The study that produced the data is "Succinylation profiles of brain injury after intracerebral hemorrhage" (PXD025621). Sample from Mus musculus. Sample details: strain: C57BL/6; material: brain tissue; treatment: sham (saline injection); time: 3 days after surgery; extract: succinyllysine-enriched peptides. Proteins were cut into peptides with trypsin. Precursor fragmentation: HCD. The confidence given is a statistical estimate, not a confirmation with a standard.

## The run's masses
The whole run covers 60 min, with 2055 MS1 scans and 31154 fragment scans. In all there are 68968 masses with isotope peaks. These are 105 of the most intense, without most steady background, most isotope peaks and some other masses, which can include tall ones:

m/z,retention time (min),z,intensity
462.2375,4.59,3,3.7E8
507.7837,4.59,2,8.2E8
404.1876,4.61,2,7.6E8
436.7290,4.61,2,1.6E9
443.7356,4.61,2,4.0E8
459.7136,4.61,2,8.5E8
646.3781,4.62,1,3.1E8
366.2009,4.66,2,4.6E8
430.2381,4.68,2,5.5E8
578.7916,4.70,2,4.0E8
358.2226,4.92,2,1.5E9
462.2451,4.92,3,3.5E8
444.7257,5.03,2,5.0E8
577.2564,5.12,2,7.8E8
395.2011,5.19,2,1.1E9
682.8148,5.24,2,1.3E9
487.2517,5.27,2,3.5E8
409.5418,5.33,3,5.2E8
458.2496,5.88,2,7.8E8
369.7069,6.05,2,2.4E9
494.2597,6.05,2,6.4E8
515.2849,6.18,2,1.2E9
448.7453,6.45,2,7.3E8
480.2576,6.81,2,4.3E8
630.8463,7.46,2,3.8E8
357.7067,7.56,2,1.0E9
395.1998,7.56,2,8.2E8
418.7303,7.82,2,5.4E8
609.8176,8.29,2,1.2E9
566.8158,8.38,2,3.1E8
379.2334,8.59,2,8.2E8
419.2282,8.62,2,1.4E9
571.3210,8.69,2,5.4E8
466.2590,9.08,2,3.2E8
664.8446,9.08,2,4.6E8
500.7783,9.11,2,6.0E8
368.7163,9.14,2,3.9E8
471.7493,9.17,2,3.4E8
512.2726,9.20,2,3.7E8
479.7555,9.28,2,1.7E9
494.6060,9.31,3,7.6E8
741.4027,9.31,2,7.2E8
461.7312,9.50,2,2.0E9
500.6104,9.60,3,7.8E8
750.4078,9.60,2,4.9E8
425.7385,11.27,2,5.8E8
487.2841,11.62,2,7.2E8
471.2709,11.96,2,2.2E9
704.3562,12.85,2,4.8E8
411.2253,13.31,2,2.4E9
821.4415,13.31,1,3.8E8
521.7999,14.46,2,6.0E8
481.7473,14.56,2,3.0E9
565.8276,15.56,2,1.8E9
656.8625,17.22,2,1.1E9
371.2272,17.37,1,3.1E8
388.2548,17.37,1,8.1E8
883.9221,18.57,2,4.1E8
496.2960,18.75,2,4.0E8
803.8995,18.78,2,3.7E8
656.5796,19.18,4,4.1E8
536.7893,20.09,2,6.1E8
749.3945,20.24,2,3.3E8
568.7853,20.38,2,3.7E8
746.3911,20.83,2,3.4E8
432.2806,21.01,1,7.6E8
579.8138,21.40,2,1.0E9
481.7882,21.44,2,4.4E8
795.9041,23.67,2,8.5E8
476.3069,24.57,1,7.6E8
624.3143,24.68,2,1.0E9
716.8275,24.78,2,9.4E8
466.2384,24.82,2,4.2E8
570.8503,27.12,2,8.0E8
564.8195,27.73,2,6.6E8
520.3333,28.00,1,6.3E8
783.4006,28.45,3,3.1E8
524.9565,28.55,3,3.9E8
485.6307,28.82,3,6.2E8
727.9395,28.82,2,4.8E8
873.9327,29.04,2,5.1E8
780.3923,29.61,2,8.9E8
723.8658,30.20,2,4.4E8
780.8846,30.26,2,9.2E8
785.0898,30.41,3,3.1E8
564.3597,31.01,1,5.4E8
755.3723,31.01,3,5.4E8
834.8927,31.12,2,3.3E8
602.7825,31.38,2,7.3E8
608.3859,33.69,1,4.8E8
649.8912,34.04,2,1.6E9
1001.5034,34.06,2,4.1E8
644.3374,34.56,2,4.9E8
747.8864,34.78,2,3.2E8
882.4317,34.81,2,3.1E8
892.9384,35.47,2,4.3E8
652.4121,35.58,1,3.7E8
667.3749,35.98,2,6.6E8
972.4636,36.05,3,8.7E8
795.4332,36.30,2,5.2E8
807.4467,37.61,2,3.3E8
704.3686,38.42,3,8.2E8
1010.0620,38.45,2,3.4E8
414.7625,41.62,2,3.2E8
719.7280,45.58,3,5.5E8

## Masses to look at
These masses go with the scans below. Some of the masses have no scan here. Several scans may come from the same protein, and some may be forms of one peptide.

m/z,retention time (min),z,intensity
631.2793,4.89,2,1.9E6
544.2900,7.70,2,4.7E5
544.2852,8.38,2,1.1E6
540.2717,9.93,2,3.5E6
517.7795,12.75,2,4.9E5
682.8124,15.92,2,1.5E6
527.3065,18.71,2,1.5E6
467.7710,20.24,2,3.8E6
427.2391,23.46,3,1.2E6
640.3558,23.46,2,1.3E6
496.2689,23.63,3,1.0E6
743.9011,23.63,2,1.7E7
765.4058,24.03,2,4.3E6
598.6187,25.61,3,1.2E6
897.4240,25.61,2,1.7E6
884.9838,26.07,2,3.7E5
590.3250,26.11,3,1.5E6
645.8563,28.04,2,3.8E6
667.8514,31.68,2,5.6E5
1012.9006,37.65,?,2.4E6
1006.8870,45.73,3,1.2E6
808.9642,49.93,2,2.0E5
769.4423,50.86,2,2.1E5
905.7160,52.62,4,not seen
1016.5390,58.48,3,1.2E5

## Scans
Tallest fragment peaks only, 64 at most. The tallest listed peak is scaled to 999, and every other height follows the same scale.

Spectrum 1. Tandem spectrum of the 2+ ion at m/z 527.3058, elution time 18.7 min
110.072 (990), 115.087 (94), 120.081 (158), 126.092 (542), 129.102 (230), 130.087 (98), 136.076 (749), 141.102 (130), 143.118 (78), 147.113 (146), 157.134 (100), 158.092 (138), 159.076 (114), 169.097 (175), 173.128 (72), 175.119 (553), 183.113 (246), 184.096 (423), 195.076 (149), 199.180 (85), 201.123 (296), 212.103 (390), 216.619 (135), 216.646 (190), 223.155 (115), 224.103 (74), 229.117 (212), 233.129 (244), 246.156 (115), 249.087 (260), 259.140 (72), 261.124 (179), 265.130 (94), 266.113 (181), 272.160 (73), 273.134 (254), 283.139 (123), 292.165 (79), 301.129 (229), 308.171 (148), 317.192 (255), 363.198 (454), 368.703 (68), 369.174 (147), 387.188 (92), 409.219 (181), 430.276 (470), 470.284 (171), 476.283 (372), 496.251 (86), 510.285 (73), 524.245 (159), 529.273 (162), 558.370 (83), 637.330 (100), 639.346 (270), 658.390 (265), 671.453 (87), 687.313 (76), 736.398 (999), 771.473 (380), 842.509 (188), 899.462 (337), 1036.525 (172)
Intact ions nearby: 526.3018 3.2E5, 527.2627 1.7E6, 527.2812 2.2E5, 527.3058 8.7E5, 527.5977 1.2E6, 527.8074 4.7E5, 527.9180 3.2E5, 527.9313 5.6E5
Top candidate: NPALK[Succinyl]LAAR 99%
Peak assignments: y1-NH3 (158.09), y1 (175.12), b2-NH3 (195.08), b2 (212.10), y2 (246.16), b3-H2O (265.13), b3-NH3 (266.11), b3 (283.14), y3 (317.19), y4 (430.28), y8 2+ (470.28), y5 (658.39), y6 (771.47), y7 (842.51)

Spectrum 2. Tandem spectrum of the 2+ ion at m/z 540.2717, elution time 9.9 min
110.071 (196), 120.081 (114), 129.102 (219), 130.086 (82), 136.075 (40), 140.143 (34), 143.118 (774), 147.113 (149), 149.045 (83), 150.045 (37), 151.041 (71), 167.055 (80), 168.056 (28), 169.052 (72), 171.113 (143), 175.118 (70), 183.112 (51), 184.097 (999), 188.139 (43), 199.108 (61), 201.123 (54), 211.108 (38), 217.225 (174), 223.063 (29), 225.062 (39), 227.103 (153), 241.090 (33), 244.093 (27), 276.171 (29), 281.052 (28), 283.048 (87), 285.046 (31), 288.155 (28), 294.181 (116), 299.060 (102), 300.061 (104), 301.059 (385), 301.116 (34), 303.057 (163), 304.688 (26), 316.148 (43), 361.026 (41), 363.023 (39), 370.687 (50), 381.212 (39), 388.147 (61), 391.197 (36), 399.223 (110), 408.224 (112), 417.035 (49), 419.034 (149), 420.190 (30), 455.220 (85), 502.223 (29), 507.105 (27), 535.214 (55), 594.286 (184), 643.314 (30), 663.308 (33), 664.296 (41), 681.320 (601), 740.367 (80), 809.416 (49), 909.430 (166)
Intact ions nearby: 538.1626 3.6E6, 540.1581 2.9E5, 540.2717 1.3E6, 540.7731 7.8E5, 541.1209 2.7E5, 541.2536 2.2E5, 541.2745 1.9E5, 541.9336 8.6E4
Top candidate: GLK[Succinyl]SGENFK 99%
Peak assignments: imm. F (120.08), y1-H2O (129.10), y1-NH3 (130.09), a2 (143.12), y1 (147.11), b2 (171.11), y2-H2O (276.17), y2 (294.18), GEN internal (301.12), b3-H2O (381.21), SGEN internal (388.15), y3-NH3 (391.20), b3 (399.22), y3 (408.22), y7 2+ (455.22), y5 (594.29), y6-H2O (663.31), y6-NH3 (664.30), y6 (681.32), y7 (909.43)

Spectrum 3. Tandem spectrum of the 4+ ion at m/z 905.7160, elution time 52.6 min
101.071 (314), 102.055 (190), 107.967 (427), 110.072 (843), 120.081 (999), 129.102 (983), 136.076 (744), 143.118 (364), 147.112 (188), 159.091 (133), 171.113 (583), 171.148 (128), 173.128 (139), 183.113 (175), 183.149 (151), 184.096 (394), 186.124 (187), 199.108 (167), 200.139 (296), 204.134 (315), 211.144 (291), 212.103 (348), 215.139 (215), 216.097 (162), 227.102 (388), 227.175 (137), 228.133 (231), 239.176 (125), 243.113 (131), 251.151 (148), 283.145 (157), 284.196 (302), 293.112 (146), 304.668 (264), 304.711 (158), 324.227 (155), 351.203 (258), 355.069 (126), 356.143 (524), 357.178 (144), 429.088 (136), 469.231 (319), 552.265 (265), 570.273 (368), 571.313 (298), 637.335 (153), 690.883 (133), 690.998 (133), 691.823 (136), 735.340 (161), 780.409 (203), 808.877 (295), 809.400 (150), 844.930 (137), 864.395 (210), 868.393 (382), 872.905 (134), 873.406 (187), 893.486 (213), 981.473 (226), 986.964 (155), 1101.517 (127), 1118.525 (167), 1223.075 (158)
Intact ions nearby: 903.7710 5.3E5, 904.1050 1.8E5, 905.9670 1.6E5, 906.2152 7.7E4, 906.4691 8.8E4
Top candidate: GLLPEELTPLILETQK[Succinyl]QFSYTHIC[Carbamidomethyl]AGASAFGK 90%
Peak assignments: imm. Q (101.07), imm. E (102.06), imm. H (110.07), imm. F (120.08), y1-H2O (129.10), imm. Y (136.08), a2 (143.12), y1 (147.11), b2 (171.11), y2-H2O (186.12), y2 (204.13), GAS internal (216.10), b3 (284.20), LLP internal (324.23), y3 (351.20), PEE internal (356.14), PEELT internal (570.27), y7 (637.34), y13 2+ (691.82), y14 2+ (735.34), y15 2+ (808.88), y16-NH3 2+ (864.40), y9 (868.39), y16 2+ (872.91), y16 2+ M+1 (873.41), y10 (981.47), y17 2+ (986.96), y19 2+ (1101.52), y11 (1118.53)

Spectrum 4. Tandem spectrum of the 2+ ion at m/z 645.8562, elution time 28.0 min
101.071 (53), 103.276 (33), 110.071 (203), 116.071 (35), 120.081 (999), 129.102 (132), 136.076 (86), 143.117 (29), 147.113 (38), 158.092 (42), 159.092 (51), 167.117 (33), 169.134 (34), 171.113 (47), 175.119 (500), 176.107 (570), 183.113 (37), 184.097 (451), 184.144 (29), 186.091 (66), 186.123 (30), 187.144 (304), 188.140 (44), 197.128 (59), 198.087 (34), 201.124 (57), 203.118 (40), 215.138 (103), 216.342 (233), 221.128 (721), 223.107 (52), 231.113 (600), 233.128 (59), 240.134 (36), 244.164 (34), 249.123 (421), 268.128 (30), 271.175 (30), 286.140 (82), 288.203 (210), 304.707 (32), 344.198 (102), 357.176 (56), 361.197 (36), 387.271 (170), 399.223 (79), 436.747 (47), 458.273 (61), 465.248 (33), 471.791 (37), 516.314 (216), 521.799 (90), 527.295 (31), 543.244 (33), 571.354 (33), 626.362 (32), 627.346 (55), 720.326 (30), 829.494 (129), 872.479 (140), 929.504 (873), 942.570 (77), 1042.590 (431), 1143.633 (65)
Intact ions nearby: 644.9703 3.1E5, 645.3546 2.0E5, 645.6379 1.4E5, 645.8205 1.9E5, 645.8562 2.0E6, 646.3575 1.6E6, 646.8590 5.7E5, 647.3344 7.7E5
Top candidate: FTLGK[Succinyl]QEVIR 99%
Peak assignments: imm. Q (101.07), imm. F (120.08), LG-CO internal (143.12), y1-NH3 (158.09), LG internal (171.11), y1 (175.12), TL-CO internal (187.14), TL-H2O internal (197.13), TL internal (215.14), a2 (221.13), b2-H2O (231.11), b2 (249.12), y2-NH3 (271.18), GK[Succinyl] internal (286.14), y2 (288.20), b3-H2O (344.20), K[Succinyl]Q internal (357.18), y3 (387.27), LGK[Succinyl] internal (399.22), y6 2+ (436.75), y4 (516.31), y8 2+ (521.80), GK[Succinyl]QE internal (543.24), y5-H2O (626.36), y5-NH3 (627.35), y6 (872.48), y7 (929.50), y8 (1042.59), y9 (1143.63)

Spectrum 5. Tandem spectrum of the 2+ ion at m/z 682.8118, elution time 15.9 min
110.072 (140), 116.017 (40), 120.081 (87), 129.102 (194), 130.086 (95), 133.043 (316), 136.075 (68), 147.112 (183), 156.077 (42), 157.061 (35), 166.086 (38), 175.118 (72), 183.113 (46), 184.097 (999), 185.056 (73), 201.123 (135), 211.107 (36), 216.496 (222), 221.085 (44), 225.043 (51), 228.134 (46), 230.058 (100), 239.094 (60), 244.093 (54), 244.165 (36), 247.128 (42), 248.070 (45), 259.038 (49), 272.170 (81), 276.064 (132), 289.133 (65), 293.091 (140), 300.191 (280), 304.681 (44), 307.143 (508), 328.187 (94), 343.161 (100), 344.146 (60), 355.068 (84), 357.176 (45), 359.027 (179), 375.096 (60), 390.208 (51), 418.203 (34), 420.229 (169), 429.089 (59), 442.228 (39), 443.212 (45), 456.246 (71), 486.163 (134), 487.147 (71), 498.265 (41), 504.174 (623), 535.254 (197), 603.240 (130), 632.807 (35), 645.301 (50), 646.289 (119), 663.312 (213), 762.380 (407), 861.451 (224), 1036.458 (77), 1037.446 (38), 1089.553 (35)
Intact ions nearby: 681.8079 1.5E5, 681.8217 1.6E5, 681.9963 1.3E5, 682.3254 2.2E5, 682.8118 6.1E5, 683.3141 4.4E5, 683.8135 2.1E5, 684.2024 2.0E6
Top candidate: C[Carbamidomethyl]DK[Succinyl]VVQDLC[Carbamidomethyl]K 99%
Peak assignments: y1-H2O (129.10), y1-NH3 (130.09), a1 (133.04), y1 (147.11), VQ internal (228.13), QD internal (244.09), a2 (248.07), b2 (276.06), y2-H2O (289.13), K[Succinyl]V-CO internal (300.19), y2 (307.14), K[Succinyl]V internal (328.19), VQD internal (343.16), DK[Succinyl] internal (344.15), QDL internal (357.18), y3 (420.23), VVQD internal (442.23), DK[Succinyl]V internal (443.21), VQDL internal (456.25), b3-H2O (486.16), b3-NH3 (487.15), b3 (504.17), y4 (535.25), b4 (603.24), y5-H2O (645.30), y5-NH3 (646.29), y5 (663.31), y6 (762.38), y7 (861.45), y8 (1089.55)

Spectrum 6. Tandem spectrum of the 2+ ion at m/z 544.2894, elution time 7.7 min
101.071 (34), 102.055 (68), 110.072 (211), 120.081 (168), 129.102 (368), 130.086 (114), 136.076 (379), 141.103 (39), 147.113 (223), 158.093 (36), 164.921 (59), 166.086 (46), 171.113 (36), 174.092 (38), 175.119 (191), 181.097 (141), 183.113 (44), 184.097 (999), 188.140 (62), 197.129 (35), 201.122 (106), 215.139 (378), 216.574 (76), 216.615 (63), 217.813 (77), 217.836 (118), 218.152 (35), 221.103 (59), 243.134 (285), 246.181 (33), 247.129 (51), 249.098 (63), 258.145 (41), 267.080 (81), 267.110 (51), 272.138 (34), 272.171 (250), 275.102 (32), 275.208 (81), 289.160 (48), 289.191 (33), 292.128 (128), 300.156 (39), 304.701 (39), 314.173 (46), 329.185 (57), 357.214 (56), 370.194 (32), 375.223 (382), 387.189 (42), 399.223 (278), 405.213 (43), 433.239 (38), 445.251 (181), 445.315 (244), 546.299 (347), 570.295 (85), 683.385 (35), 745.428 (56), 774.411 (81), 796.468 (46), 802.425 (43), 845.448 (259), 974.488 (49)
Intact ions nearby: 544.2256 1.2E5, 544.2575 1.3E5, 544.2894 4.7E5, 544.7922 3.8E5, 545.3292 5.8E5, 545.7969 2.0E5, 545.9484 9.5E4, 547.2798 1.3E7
Top candidate: LEAK[Succinyl]TGVNR 99%
Peak assignments: imm. E (102.06), y1-NH3 (158.09), y1 (175.12), a2 (215.14), b2 (243.13), TGV internal (258.15), y2-NH3 (272.14), y2 (289.16), b3 (314.17), K[Succinyl]TG internal (387.19), y4 (445.25), y5 (546.30), y6 (774.41), y7 (845.45), y8 (974.49)

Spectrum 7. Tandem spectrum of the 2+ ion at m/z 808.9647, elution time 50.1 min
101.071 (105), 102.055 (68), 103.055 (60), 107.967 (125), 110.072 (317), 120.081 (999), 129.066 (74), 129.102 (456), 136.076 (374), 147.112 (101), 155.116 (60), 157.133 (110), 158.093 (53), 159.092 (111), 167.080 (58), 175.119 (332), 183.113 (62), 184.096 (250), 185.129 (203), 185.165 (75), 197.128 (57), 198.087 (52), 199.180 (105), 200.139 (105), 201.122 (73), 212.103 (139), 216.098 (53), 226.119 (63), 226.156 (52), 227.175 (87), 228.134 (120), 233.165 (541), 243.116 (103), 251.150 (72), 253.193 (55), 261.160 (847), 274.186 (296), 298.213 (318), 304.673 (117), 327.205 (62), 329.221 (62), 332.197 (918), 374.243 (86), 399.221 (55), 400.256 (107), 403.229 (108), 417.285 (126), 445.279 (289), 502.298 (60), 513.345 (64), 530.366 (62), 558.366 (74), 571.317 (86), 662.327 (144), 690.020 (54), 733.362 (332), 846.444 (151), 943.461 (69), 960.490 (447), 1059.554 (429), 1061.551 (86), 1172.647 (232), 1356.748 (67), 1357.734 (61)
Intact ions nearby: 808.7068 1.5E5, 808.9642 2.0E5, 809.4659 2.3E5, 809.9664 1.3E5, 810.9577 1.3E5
Top candidate: FLALLVNLAC[Carbamidomethyl]VEVR 99%
Peak assignments: imm. E (102.06), imm. F (120.08), LA-CO internal (157.13), y1-NH3 (158.09), y1 (175.12), LA internal (185.13), LL-CO internal (199.18), NL-CO internal (200.14), LL internal (227.18), NL internal (228.13), a2 (233.17), b2 (261.16), y2 (274.19), LAL internal (298.21), b3 (332.20), y3 (403.23), a4 (417.29), b4 (445.28), y4 (502.30), a5 (530.37), b5 (558.37), y5 (662.33), y6 (733.36), y7 (846.44), y8-NH3 (943.46), y8 (960.49), y9 (1059.55), y10 (1172.65), y12 (1356.75)

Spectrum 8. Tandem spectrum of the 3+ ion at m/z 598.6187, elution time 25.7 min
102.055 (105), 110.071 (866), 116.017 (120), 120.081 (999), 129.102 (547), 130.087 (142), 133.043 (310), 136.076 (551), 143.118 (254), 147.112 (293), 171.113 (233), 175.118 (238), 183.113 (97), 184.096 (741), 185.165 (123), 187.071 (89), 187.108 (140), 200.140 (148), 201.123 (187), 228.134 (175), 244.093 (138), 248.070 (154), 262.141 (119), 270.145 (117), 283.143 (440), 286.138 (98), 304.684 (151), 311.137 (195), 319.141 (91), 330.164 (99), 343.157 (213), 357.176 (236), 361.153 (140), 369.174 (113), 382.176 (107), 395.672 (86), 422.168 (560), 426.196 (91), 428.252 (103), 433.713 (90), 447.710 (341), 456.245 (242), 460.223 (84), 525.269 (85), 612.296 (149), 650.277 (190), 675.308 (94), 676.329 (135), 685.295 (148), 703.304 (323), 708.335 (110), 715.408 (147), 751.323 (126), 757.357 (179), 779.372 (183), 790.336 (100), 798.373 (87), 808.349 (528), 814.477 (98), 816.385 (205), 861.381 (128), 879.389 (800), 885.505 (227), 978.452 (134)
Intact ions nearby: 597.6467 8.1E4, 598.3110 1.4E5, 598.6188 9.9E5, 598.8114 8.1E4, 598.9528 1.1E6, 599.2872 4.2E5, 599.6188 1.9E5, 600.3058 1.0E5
Top candidate: LGGEVSC[Carbamidomethyl]LVAGTK[Succinyl]C[Carbamidomethyl]DK 99%
Peak assignments: imm. E (102.06), y1-H2O (129.10), y1-NH3 (130.09), imm. C(cam) (133.04), a2 (143.12), y1 (147.11), b2 (171.11), a3 (200.14), b3 (228.13), GGE internal (244.09), y2 (262.14), GEV internal (286.14), b4 (357.18), SC[Carbamidomethyl]L internal (361.15), y6-H2O 2+ (395.67), y3 (422.17), a5 (428.25), b5 (456.25), VSC[Carbamidomethyl]L internal (460.22), b6-H2O (525.27), y4 (650.28), a7 (675.31), b7-H2O (685.30), b7 (703.30), y5 (751.32), y6-H2O (790.34), b8-H2O (798.37), y6 (808.35), b8 (816.39), y7-H2O (861.38), y7 (879.39), y8 (978.45)

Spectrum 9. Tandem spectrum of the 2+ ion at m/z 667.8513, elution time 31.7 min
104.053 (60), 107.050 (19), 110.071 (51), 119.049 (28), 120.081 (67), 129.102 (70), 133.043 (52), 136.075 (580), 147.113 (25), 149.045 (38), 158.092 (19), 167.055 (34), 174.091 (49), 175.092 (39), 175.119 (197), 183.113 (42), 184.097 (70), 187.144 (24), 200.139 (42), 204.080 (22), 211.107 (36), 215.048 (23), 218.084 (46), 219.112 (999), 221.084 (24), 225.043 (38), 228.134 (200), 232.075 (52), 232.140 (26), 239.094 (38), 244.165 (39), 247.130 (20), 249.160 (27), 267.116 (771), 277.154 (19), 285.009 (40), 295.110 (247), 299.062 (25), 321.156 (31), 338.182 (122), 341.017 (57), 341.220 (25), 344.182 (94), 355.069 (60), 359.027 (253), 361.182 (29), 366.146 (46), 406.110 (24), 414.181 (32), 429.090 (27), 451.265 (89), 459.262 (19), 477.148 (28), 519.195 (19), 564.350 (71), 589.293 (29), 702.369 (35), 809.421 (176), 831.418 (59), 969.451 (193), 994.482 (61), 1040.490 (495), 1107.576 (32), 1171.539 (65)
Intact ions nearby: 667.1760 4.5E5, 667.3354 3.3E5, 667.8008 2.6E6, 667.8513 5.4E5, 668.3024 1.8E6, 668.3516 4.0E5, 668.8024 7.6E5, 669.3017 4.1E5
Top candidate: LNLYELK[Succinyl]EGR 99%
Peak assignments: imm. Y (136.08), y1-NH3 (158.09), y1 (175.12), a2 (200.14), b2-NH3 (211.11), b2 (228.13), y2 (232.14), b3 (341.22), y3 (361.18), y4 (589.29), y6 (831.42), y7 (994.48), y8 (1107.58)

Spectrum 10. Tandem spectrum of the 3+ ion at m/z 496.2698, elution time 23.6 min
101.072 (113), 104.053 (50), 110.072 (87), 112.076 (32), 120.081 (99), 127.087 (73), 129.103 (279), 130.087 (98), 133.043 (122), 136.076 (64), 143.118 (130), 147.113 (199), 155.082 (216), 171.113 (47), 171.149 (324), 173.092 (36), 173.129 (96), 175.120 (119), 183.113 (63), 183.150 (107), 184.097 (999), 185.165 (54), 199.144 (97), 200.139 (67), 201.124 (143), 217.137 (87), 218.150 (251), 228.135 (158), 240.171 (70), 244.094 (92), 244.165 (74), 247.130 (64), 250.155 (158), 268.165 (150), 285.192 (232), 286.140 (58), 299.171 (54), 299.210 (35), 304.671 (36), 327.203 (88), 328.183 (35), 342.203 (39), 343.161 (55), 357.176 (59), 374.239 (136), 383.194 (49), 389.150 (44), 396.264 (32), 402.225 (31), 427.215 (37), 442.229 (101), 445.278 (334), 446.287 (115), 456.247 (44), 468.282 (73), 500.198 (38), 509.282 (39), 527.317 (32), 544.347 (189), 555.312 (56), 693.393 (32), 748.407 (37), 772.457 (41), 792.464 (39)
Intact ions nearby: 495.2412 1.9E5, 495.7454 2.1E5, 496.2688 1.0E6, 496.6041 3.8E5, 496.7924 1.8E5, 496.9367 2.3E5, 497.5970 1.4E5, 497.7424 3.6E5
Top candidate: VVQDLC[Carbamidomethyl]K[Succinyl]VAGVAK 99%
Peak assignments: imm. Q (101.07), y1-H2O (129.10), y1-NH3 (130.09), imm. C(cam) (133.04), y1 (147.11), a2 (171.15), b2 (199.14), y2-H2O (200.14), y2-NH3 (201.12), y2 (218.15), VAG internal (228.14), AGVA internal (299.17), a3 (299.21), b3 (327.20), VQD internal (343.16), QDL internal (357.18), y4 (374.24), DLC[Carbamidomethyl] internal (389.15), b4 (442.23), y5 (445.28), VQDL internal (456.25), y6-NH3 (527.32), y6 (544.35), b5 (555.31), y7 (772.46)

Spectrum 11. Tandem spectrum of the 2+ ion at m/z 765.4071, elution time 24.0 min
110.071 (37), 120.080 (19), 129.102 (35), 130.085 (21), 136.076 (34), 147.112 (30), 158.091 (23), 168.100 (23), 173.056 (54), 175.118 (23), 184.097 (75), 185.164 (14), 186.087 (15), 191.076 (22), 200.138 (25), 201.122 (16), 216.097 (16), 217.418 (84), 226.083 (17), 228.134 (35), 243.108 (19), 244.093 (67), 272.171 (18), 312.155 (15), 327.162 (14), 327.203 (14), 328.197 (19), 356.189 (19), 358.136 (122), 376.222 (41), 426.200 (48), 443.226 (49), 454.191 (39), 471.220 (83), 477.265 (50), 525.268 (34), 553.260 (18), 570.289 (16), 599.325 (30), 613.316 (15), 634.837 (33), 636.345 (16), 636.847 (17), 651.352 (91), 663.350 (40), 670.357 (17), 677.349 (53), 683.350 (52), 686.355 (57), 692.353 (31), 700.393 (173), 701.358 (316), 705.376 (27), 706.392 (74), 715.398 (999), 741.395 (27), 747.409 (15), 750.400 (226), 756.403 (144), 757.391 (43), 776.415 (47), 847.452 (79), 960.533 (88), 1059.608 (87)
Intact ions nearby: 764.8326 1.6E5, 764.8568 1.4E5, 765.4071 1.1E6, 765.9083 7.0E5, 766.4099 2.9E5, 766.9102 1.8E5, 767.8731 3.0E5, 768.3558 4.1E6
Top candidate: DGANIVIAAK[Succinyl]TTQK 90%
Peak assignments: y1-H2O (129.10), y1-NH3 (130.09), y1 (147.11), b2 (173.06), a3 (216.10), b3-H2O (226.08), GAN internal (243.11), b3 (244.09), NIV internal (327.20), b4 (358.14), y3 (376.22), a5 (443.23), b5-NH3 (454.19), b5 (471.22), y4 (477.27), b6-NH3 (553.26), b6 (570.29), b13-H2O 2+ (683.35), b13 2+ (692.35), y5 (705.38), parent-H2O 2+ (756.40), y6 (776.42), y7 (847.45), y8 (960.53), y9 (1059.61)

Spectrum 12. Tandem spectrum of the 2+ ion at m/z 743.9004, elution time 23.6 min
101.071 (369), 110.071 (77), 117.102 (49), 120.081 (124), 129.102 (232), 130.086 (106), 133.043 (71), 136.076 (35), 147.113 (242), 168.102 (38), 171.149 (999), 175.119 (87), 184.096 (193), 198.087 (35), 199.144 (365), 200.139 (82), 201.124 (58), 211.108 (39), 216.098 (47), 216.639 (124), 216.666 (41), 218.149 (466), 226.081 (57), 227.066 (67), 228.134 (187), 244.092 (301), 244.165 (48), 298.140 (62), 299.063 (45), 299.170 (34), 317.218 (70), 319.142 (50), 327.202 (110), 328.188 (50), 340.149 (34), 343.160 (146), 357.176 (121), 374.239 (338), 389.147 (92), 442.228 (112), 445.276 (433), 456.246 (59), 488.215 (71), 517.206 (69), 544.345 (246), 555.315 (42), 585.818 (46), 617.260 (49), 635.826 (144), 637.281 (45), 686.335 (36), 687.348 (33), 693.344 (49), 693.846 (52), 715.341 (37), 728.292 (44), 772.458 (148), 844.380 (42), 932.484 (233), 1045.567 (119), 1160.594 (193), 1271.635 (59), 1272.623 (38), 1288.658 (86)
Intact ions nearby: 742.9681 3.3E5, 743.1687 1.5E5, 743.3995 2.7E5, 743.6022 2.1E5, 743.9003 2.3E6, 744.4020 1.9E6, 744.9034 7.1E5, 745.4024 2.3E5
The same neutral mass as scan 10, at another charge and at about the same time. The peaks in common include that scan's b4, b5, y1, y2, y4, y5, y6 and y7.
Top candidate: VVQDLC[Carbamidomethyl]K[Succinyl]VAGVAK 99%
Peak assignments: imm. Q (101.07), y1-H2O (129.10), y1-NH3 (130.09), imm. C(cam) (133.04), y1 (147.11), a2 (171.15), b2 (199.14), y2-H2O (200.14), y2-NH3 (201.12), QD-CO internal (216.10), y2 (218.15), VQ internal (228.13), QD internal (244.09), AGVA internal (299.17), y3 (317.22), b3 (327.20), K[Succinyl]V internal (328.19), VQD internal (343.16), QDL internal (357.18), y4 (374.24), C[Carbamidomethyl]K[Succinyl] internal (389.15), b4 (442.23), y5 (445.28), VQDL internal (456.25), C[Carbamidomethyl]K[Succinyl]V internal (488.22), QDLC[Carbamidomethyl] internal (517.21), y6 (544.35), b5 (555.32), DLC[Carbamidomethyl]K[Succinyl] internal (617.26), y11-H2O 2+ (635.83), a6 (687.35), b6 (715.34), y7 (772.46), y8 (932.48), y9 (1045.57), y10 (1160.59), y11-NH3 (1271.64), y11 (1288.66)

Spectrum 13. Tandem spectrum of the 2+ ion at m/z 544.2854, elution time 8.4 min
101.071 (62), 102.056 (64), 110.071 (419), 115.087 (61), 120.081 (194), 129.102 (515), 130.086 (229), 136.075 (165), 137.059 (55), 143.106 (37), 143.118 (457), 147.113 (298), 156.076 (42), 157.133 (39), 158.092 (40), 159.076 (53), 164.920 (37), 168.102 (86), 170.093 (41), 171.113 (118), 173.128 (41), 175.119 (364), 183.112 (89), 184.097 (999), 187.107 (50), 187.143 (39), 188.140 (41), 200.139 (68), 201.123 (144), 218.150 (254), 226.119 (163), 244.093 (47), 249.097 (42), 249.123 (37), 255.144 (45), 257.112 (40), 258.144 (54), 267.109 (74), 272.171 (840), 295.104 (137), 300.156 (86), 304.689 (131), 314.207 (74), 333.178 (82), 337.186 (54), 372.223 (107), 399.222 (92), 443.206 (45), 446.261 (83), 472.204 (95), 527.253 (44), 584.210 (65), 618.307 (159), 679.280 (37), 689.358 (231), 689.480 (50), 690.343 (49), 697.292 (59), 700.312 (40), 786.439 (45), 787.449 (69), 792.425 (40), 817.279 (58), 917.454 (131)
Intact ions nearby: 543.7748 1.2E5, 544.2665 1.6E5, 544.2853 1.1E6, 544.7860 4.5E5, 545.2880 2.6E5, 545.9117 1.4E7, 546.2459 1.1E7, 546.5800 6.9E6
Top candidate: AVK[Succinyl]AGDIDAK 99%
Peak assignments: y1-H2O (129.10), y1-NH3 (130.09), a2 (143.12), y1 (147.11), b2 (171.11), y2-H2O (200.14), y2-NH3 (201.12), y2 (218.15), AGD internal (244.09), b5-H2O 2+ (255.14), IDA internal (300.16), y3 (333.18), b3 (399.22), y4 (446.26), K[Succinyl]AGD internal (472.20), y6 (618.31), y7 (689.36), y8 (917.45)

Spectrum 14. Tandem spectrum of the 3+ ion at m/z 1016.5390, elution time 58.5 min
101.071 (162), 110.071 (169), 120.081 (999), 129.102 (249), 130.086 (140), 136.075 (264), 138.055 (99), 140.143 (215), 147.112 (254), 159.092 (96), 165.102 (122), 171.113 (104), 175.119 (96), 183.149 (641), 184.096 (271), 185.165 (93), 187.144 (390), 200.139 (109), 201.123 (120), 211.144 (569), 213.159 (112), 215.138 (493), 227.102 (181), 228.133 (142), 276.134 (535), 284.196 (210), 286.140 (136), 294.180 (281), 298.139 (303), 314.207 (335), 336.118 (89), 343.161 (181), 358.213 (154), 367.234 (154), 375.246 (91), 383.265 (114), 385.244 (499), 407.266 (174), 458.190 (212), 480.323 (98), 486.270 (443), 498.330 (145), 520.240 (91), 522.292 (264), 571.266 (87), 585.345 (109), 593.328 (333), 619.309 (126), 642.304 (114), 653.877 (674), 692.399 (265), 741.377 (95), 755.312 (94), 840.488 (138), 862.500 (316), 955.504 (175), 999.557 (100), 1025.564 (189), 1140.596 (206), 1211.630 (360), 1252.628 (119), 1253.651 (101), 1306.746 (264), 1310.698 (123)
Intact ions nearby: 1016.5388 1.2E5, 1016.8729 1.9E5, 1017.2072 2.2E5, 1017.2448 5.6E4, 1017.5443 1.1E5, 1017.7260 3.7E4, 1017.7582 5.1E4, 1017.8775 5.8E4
Top candidate: TIVAINK[Succinyl]DPEAPIFQVADYGIVADLFK 99%
Peak assignments: imm. Q (101.07), imm. F (120.08), y1-H2O (129.10), y1-NH3 (130.09), imm. Y (136.08), y1 (147.11), VA internal (171.11), PI-CO internal (183.15), IV-CO internal (185.17), a2 (187.14), IN-CO internal (200.14), PI internal (211.14), IV internal (213.16), b2 (215.14), PE internal (227.10), IN internal (228.13), FQ internal (276.13), IVA internal (284.20), VAD internal (286.14), y2 (294.18), PEA internal (298.14), b3 (314.21), DYG internal (336.12), NK[Succinyl] internal (343.16), PIF internal (358.21), b4-H2O (367.23), b4 (385.24), y3 (407.27), NK[Succinyl]D internal (458.19), b5-H2O (480.32), PIFQ internal (486.27), b5 (498.33), y4 (522.29), y5 (593.33), y6 (692.40), b7 (840.49), y8 (862.50), b8 (955.50), y9 (1025.56), y10 (1140.60), y11 (1211.63), b11 (1252.63), y12 (1310.70)

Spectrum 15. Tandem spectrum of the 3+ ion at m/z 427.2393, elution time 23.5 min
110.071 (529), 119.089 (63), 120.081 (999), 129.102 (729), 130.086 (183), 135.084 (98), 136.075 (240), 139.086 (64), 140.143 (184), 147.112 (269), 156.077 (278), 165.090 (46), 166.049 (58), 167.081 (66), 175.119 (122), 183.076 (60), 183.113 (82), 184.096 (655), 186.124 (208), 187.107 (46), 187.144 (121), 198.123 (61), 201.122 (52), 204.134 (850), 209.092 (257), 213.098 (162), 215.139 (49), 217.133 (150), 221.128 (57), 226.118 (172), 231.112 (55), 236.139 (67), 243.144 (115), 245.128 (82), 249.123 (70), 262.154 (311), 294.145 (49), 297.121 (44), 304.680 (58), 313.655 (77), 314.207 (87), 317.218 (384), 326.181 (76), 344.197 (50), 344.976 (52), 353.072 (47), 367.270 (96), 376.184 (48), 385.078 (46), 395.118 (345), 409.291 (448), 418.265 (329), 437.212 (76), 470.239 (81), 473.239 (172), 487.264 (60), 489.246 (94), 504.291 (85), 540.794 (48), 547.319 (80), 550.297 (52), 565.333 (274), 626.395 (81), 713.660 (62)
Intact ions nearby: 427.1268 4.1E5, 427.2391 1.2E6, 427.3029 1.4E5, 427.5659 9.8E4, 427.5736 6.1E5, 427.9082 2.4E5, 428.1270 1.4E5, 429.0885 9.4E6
Top candidate: NKPFK[Succinyl]FTLGK 99%
Peak assignments: imm. F (120.08), y1-H2O (129.10), y1-NH3 (130.09), y1 (147.11), y2-H2O (186.12), y2-NH3 (187.11), y4-NH3 2+ (201.12), y2 (204.13), b2-NH3 (226.12), b2 (243.14), y3 (317.22), y4 (418.27), b4-NH3 (470.24), b7-H2O 2+ (473.24), b4 (487.26), y5-H2O (547.32), y5 (565.33)

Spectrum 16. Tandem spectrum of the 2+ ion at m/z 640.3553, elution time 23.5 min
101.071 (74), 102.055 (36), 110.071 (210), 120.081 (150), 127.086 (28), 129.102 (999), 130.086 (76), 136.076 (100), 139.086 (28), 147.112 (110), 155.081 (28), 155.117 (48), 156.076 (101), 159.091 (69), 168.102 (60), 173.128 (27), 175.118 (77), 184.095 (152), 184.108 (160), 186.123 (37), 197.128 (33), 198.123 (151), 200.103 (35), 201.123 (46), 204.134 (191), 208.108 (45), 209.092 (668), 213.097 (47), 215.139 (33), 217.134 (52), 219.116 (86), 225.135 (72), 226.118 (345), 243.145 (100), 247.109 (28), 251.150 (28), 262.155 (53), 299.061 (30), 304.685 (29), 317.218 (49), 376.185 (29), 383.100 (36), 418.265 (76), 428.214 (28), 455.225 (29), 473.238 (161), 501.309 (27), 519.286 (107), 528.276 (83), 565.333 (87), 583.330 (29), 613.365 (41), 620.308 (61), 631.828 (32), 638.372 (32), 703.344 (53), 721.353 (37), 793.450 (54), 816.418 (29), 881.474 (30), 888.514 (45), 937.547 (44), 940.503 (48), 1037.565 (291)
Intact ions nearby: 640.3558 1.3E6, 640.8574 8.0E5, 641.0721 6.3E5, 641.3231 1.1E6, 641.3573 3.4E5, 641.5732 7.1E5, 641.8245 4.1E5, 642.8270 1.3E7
The same neutral mass as scan 15, in a different charge state and at about the same time. Recurring here: that scan's b2, y1, y2, y3, y4 and y5.
Top candidate: NKPFK[Succinyl]FTLGK 99%
Peak assignments: imm. F (120.08), y1-H2O (129.10), y1-NH3 (130.09), y1 (147.11), y2-H2O (186.12), y2 (204.13), b2-H2O (225.14), b2-NH3 (226.12), b2 (243.15), y3 (317.22), y4 (418.27), PFK[Succinyl] internal (473.24), y8 2+ (519.29), y5 (565.33), y9 2+ (583.33), PFK[Succinyl]F internal (620.31), PFK[Succinyl]FT internal (721.35), y6 (793.45), y8 (1037.57)

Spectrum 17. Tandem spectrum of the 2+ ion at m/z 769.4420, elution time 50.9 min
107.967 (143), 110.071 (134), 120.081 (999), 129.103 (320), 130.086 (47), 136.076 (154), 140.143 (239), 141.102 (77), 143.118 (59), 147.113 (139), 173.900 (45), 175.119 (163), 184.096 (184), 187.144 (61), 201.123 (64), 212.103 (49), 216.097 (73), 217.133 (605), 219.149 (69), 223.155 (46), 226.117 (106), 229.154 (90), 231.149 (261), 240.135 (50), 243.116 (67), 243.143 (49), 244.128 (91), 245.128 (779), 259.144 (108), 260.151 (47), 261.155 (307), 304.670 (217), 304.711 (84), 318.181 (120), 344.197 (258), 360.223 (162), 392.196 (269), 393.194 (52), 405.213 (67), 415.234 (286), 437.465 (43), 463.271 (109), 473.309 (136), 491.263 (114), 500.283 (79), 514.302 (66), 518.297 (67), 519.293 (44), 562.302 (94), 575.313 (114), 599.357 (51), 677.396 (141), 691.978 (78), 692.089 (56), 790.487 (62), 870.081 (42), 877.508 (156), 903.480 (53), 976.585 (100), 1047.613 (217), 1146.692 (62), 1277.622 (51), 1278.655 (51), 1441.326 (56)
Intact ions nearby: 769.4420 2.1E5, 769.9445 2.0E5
Top candidate: FPFVAVSIGFLVNK 99%
Peak assignments: imm. F (120.08), y1-H2O (129.10), y1-NH3 (130.09), y1 (147.11), SI internal (201.12), a2 (217.13), y2-H2O (243.14), y2-NH3 (244.13), b2 (245.13), y2 (261.16), FVA internal (318.18), PFV internal (344.20), y3 (360.22), b3 (392.20), SIGF internal (405.21), PFVA internal (415.23), a4 (463.27), y4 (473.31), b4 (491.26), PFVAV internal (514.30), b5 (562.30), y6 (677.40), y7 (790.49), y8 (877.51), y9 (976.59), y10 (1047.61), y11 (1146.69)

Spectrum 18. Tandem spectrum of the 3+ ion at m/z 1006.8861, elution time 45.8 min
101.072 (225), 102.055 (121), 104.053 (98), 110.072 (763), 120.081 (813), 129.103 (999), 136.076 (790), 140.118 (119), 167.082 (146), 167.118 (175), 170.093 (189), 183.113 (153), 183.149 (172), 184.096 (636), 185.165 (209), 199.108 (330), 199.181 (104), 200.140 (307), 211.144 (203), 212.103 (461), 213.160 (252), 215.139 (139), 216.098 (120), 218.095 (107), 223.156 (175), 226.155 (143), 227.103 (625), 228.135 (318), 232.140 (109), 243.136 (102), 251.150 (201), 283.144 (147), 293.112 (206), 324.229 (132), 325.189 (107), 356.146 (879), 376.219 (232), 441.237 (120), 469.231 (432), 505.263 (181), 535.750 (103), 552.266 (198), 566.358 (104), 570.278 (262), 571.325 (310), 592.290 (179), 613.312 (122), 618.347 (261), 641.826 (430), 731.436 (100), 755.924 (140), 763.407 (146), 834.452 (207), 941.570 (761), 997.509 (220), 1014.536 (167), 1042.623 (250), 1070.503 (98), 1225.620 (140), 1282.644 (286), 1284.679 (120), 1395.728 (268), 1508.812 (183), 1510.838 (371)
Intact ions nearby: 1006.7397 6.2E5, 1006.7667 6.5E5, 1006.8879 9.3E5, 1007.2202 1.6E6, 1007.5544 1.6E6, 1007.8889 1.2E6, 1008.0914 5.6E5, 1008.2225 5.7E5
Top candidate: VLVAQHDAYK[Succinyl]GLLPEELTPLILETQK 99%
Peak assignments: imm. Q (101.07), imm. E (102.06), imm. H (110.07), y1-H2O (129.10), imm. Y (136.08), a2 (185.17), b2 (213.16), LLP internal (324.23), PEE internal (356.15), y3 (376.22), ELTP internal (441.24), LPEE internal (469.23), y4 (505.26), PLILE internal (566.36), PEELT internal (570.28), b10 2+ (613.31), y5 (618.35), b11 2+ (641.83), y6 (731.44), y13 2+ (755.92), b7 (763.41), b8 (834.45), y8 (941.57), b9 (997.51), y9 (1042.62), b10 (1225.62), b11 (1282.64), b12 (1395.73), b13 (1508.81), y13 (1510.84)

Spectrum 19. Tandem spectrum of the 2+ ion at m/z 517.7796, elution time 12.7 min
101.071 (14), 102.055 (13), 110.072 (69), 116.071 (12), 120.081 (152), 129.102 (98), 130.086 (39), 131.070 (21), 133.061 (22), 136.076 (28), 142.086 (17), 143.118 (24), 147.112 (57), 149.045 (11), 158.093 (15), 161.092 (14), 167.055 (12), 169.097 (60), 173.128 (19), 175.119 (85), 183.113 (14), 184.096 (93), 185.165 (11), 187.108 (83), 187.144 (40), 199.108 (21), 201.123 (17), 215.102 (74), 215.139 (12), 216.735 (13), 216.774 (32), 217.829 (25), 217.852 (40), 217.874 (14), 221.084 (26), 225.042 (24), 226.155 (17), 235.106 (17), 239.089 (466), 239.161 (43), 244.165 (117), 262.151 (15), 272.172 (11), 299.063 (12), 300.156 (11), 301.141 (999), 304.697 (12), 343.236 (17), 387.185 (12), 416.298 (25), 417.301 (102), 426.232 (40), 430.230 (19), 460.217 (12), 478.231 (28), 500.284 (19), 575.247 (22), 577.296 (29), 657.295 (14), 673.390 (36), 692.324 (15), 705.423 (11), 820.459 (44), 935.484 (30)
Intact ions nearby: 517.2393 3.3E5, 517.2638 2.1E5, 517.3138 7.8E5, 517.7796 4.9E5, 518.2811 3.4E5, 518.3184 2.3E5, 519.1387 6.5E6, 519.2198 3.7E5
Top candidate: KEGVYDVPK 50% / something unlisted 50%
Peak assignments: imm. E (102.06), y1-H2O (129.10), y1-NH3 (130.09), imm. Y (136.08), y1 (147.11), b4-NH3 2+ (199.11), y2-H2O (226.16), y2 (244.17), y3 (343.24), b5 (577.30), b6 (692.32)

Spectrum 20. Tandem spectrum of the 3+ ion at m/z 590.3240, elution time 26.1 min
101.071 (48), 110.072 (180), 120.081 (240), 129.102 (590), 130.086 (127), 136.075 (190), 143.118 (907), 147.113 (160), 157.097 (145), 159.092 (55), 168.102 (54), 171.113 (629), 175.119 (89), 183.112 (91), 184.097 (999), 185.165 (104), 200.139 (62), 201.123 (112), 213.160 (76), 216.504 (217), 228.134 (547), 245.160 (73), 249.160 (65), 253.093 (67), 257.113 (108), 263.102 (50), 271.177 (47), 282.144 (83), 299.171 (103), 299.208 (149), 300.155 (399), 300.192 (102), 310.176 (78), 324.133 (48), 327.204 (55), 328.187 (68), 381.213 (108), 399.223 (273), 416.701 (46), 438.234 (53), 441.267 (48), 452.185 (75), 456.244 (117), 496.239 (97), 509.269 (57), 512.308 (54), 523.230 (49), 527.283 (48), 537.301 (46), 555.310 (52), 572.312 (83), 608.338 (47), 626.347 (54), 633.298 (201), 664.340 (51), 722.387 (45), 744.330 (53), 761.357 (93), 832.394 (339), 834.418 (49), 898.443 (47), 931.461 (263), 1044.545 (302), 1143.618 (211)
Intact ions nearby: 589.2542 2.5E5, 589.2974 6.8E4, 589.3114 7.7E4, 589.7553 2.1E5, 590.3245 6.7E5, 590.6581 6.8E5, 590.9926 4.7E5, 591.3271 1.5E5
Top candidate: VAGVAK[Succinyl]VLVAQHDAYK 99%
Peak assignments: imm. Q (101.07), imm. H (110.07), y1-H2O (129.10), y1-NH3 (130.09), imm. Y (136.08), a2 (143.12), y1 (147.11), GV internal (157.10), b2 (171.11), VL-CO internal (185.17), a3 (200.14), VL internal (213.16), b3 (228.13), HD internal (253.09), VAQ internal (299.17), a4 (299.21), AK[Succinyl] internal (300.16), K[Succinyl]V-CO internal (300.19), y2 (310.18), HDA internal (324.13), b4 (327.20), K[Succinyl]V internal (328.19), y3 (381.21), VAK[Succinyl] internal (399.22), y7 2+ (416.70), K[Succinyl]VL internal (441.27), AQHD internal (452.19), GVAK[Succinyl] internal (456.24), y4 (496.24), AK[Succinyl]VL internal (512.31), y10 2+ (572.31), b6-H2O (608.34), b6 (626.35), y5 (633.30), y6-NH3 (744.33), y6 (761.36), y7 (832.39), y8 (931.46), y9 (1044.55), y10 (1143.62)

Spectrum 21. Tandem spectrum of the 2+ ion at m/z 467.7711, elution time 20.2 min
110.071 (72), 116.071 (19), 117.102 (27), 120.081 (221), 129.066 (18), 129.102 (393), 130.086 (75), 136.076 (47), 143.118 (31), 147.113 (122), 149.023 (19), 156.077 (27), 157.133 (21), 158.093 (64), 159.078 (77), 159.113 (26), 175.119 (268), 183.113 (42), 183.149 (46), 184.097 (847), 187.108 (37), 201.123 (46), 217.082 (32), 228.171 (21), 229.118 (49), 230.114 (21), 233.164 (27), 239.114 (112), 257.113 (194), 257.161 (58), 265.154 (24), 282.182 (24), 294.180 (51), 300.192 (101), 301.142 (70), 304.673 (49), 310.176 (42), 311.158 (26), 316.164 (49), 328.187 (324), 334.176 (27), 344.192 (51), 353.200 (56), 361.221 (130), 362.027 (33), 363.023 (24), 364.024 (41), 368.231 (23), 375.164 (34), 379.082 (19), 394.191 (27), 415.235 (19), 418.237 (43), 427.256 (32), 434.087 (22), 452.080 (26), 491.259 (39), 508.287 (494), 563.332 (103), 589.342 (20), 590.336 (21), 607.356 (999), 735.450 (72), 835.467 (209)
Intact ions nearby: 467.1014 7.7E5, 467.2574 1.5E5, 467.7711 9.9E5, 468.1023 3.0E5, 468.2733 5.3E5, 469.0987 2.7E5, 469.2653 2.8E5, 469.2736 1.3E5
Top candidate: VK[Succinyl]VFSVR 99%
Peak assignments: imm. F (120.08), y1-NH3 (158.09), SV-CO internal (159.11), y1 (175.12), SV internal (187.11), y2-NH3 (257.16), a2 (300.19), b2-H2O (310.18), b2-NH3 (311.16), VFS-H2O internal (316.16), b2 (328.19), VFS internal (334.18), y3-NH3 (344.19), y3 (361.22), y6 2+ (418.24), b3 (427.26), y4-NH3 (491.26), y4 (508.29), y5-H2O (589.34), y5-NH3 (590.34), y5 (607.36), y6 (835.47)

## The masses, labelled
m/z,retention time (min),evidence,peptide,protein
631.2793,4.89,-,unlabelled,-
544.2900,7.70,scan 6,LEAK[Succinyl]TGVNR,Reep5
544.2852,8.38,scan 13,AVK[Succinyl]AGDIDAK,Ncdn
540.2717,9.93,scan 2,GLK[Succinyl]SGENFK,Etfa
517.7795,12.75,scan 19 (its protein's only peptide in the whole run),KEGVYDVPK (uncertain),"Dab1, if the peptide is right (rests on one peptide)"
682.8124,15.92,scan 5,C[Carbamidomethyl]DK[Succinyl]VVQDLC[Carbamidomethyl]K,Etfa
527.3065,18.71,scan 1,NPALK[Succinyl]LAAR,Ncdn
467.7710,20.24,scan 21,VK[Succinyl]VFSVR,Etfa
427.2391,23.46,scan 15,NKPFK[Succinyl]FTLGK,Fkbp1a
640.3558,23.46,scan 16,NKPFK[Succinyl]FTLGK,Fkbp1a
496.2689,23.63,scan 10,VVQDLC[Carbamidomethyl]K[Succinyl]VAGVAK,Etfa
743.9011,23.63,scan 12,VVQDLC[Carbamidomethyl]K[Succinyl]VAGVAK,Etfa
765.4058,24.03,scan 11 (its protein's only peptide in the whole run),DGANIVIAAK[Succinyl]TTQK,Hsdl2 (rests on one peptide)
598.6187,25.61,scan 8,LGGEVSC[Carbamidomethyl]LVAGTK[Succinyl]C[Carbamidomethyl]DK,Etfa
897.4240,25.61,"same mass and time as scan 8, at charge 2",LGGEVSC[Carbamidomethyl]LVAGTK[Succinyl]C[Carbamidomethyl]DK,Etfa
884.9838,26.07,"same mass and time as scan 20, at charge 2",VAGVAK[Succinyl]VLVAQHDAYK,Etfa
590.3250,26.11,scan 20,VAGVAK[Succinyl]VLVAQHDAYK,Etfa
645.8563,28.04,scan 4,FTLGK[Succinyl]QEVIR,Fkbp1a
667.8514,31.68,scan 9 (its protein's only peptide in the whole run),LNLYELK[Succinyl]EGR,Psmb3 (rests on one peptide)
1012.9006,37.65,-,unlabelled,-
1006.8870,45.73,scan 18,VLVAQHDAYK[Succinyl]GLLPEELTPLILETQK,Etfa
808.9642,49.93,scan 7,FLALLVNLAC[Carbamidomethyl]VEVR,Ncdn
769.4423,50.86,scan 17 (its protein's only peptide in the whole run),FPFVAVSIGFLVNK,Impa1 (rests on one peptide)
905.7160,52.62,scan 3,GLLPEELTPLILETQK[Succinyl]QFSYTHIC[Carbamidomethyl]AGASAFGK,Etfa
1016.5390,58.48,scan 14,TIVAINK[Succinyl]DPEAPIFQVADYGIVADLFK,Etfa

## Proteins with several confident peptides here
- Scans 1, 7 and 13: 3 peptides of Neurochondrin (Ncdn, Q9Z0E0). These scans cover residues 62-71, 279-287 and 306-319 of its 729 residues.
- Scans 2, 3, 5, 8, 10, 12, 14, 18, 20 and 21: 9 peptides of Electron transfer flavoprotein subunit alpha, mitochondrial (Etfa, Q99LC5). These scans cover residues 47-117, 163-169, 224-232 and 295-321 of its 333 residues.
- Scans 4, 15 and 16: 2 peptides of Peptidyl-prolyl cis-trans isomerase FKBP1A (Fkbp1a, P26883). These scans cover residues 44-58 of its 108 residues.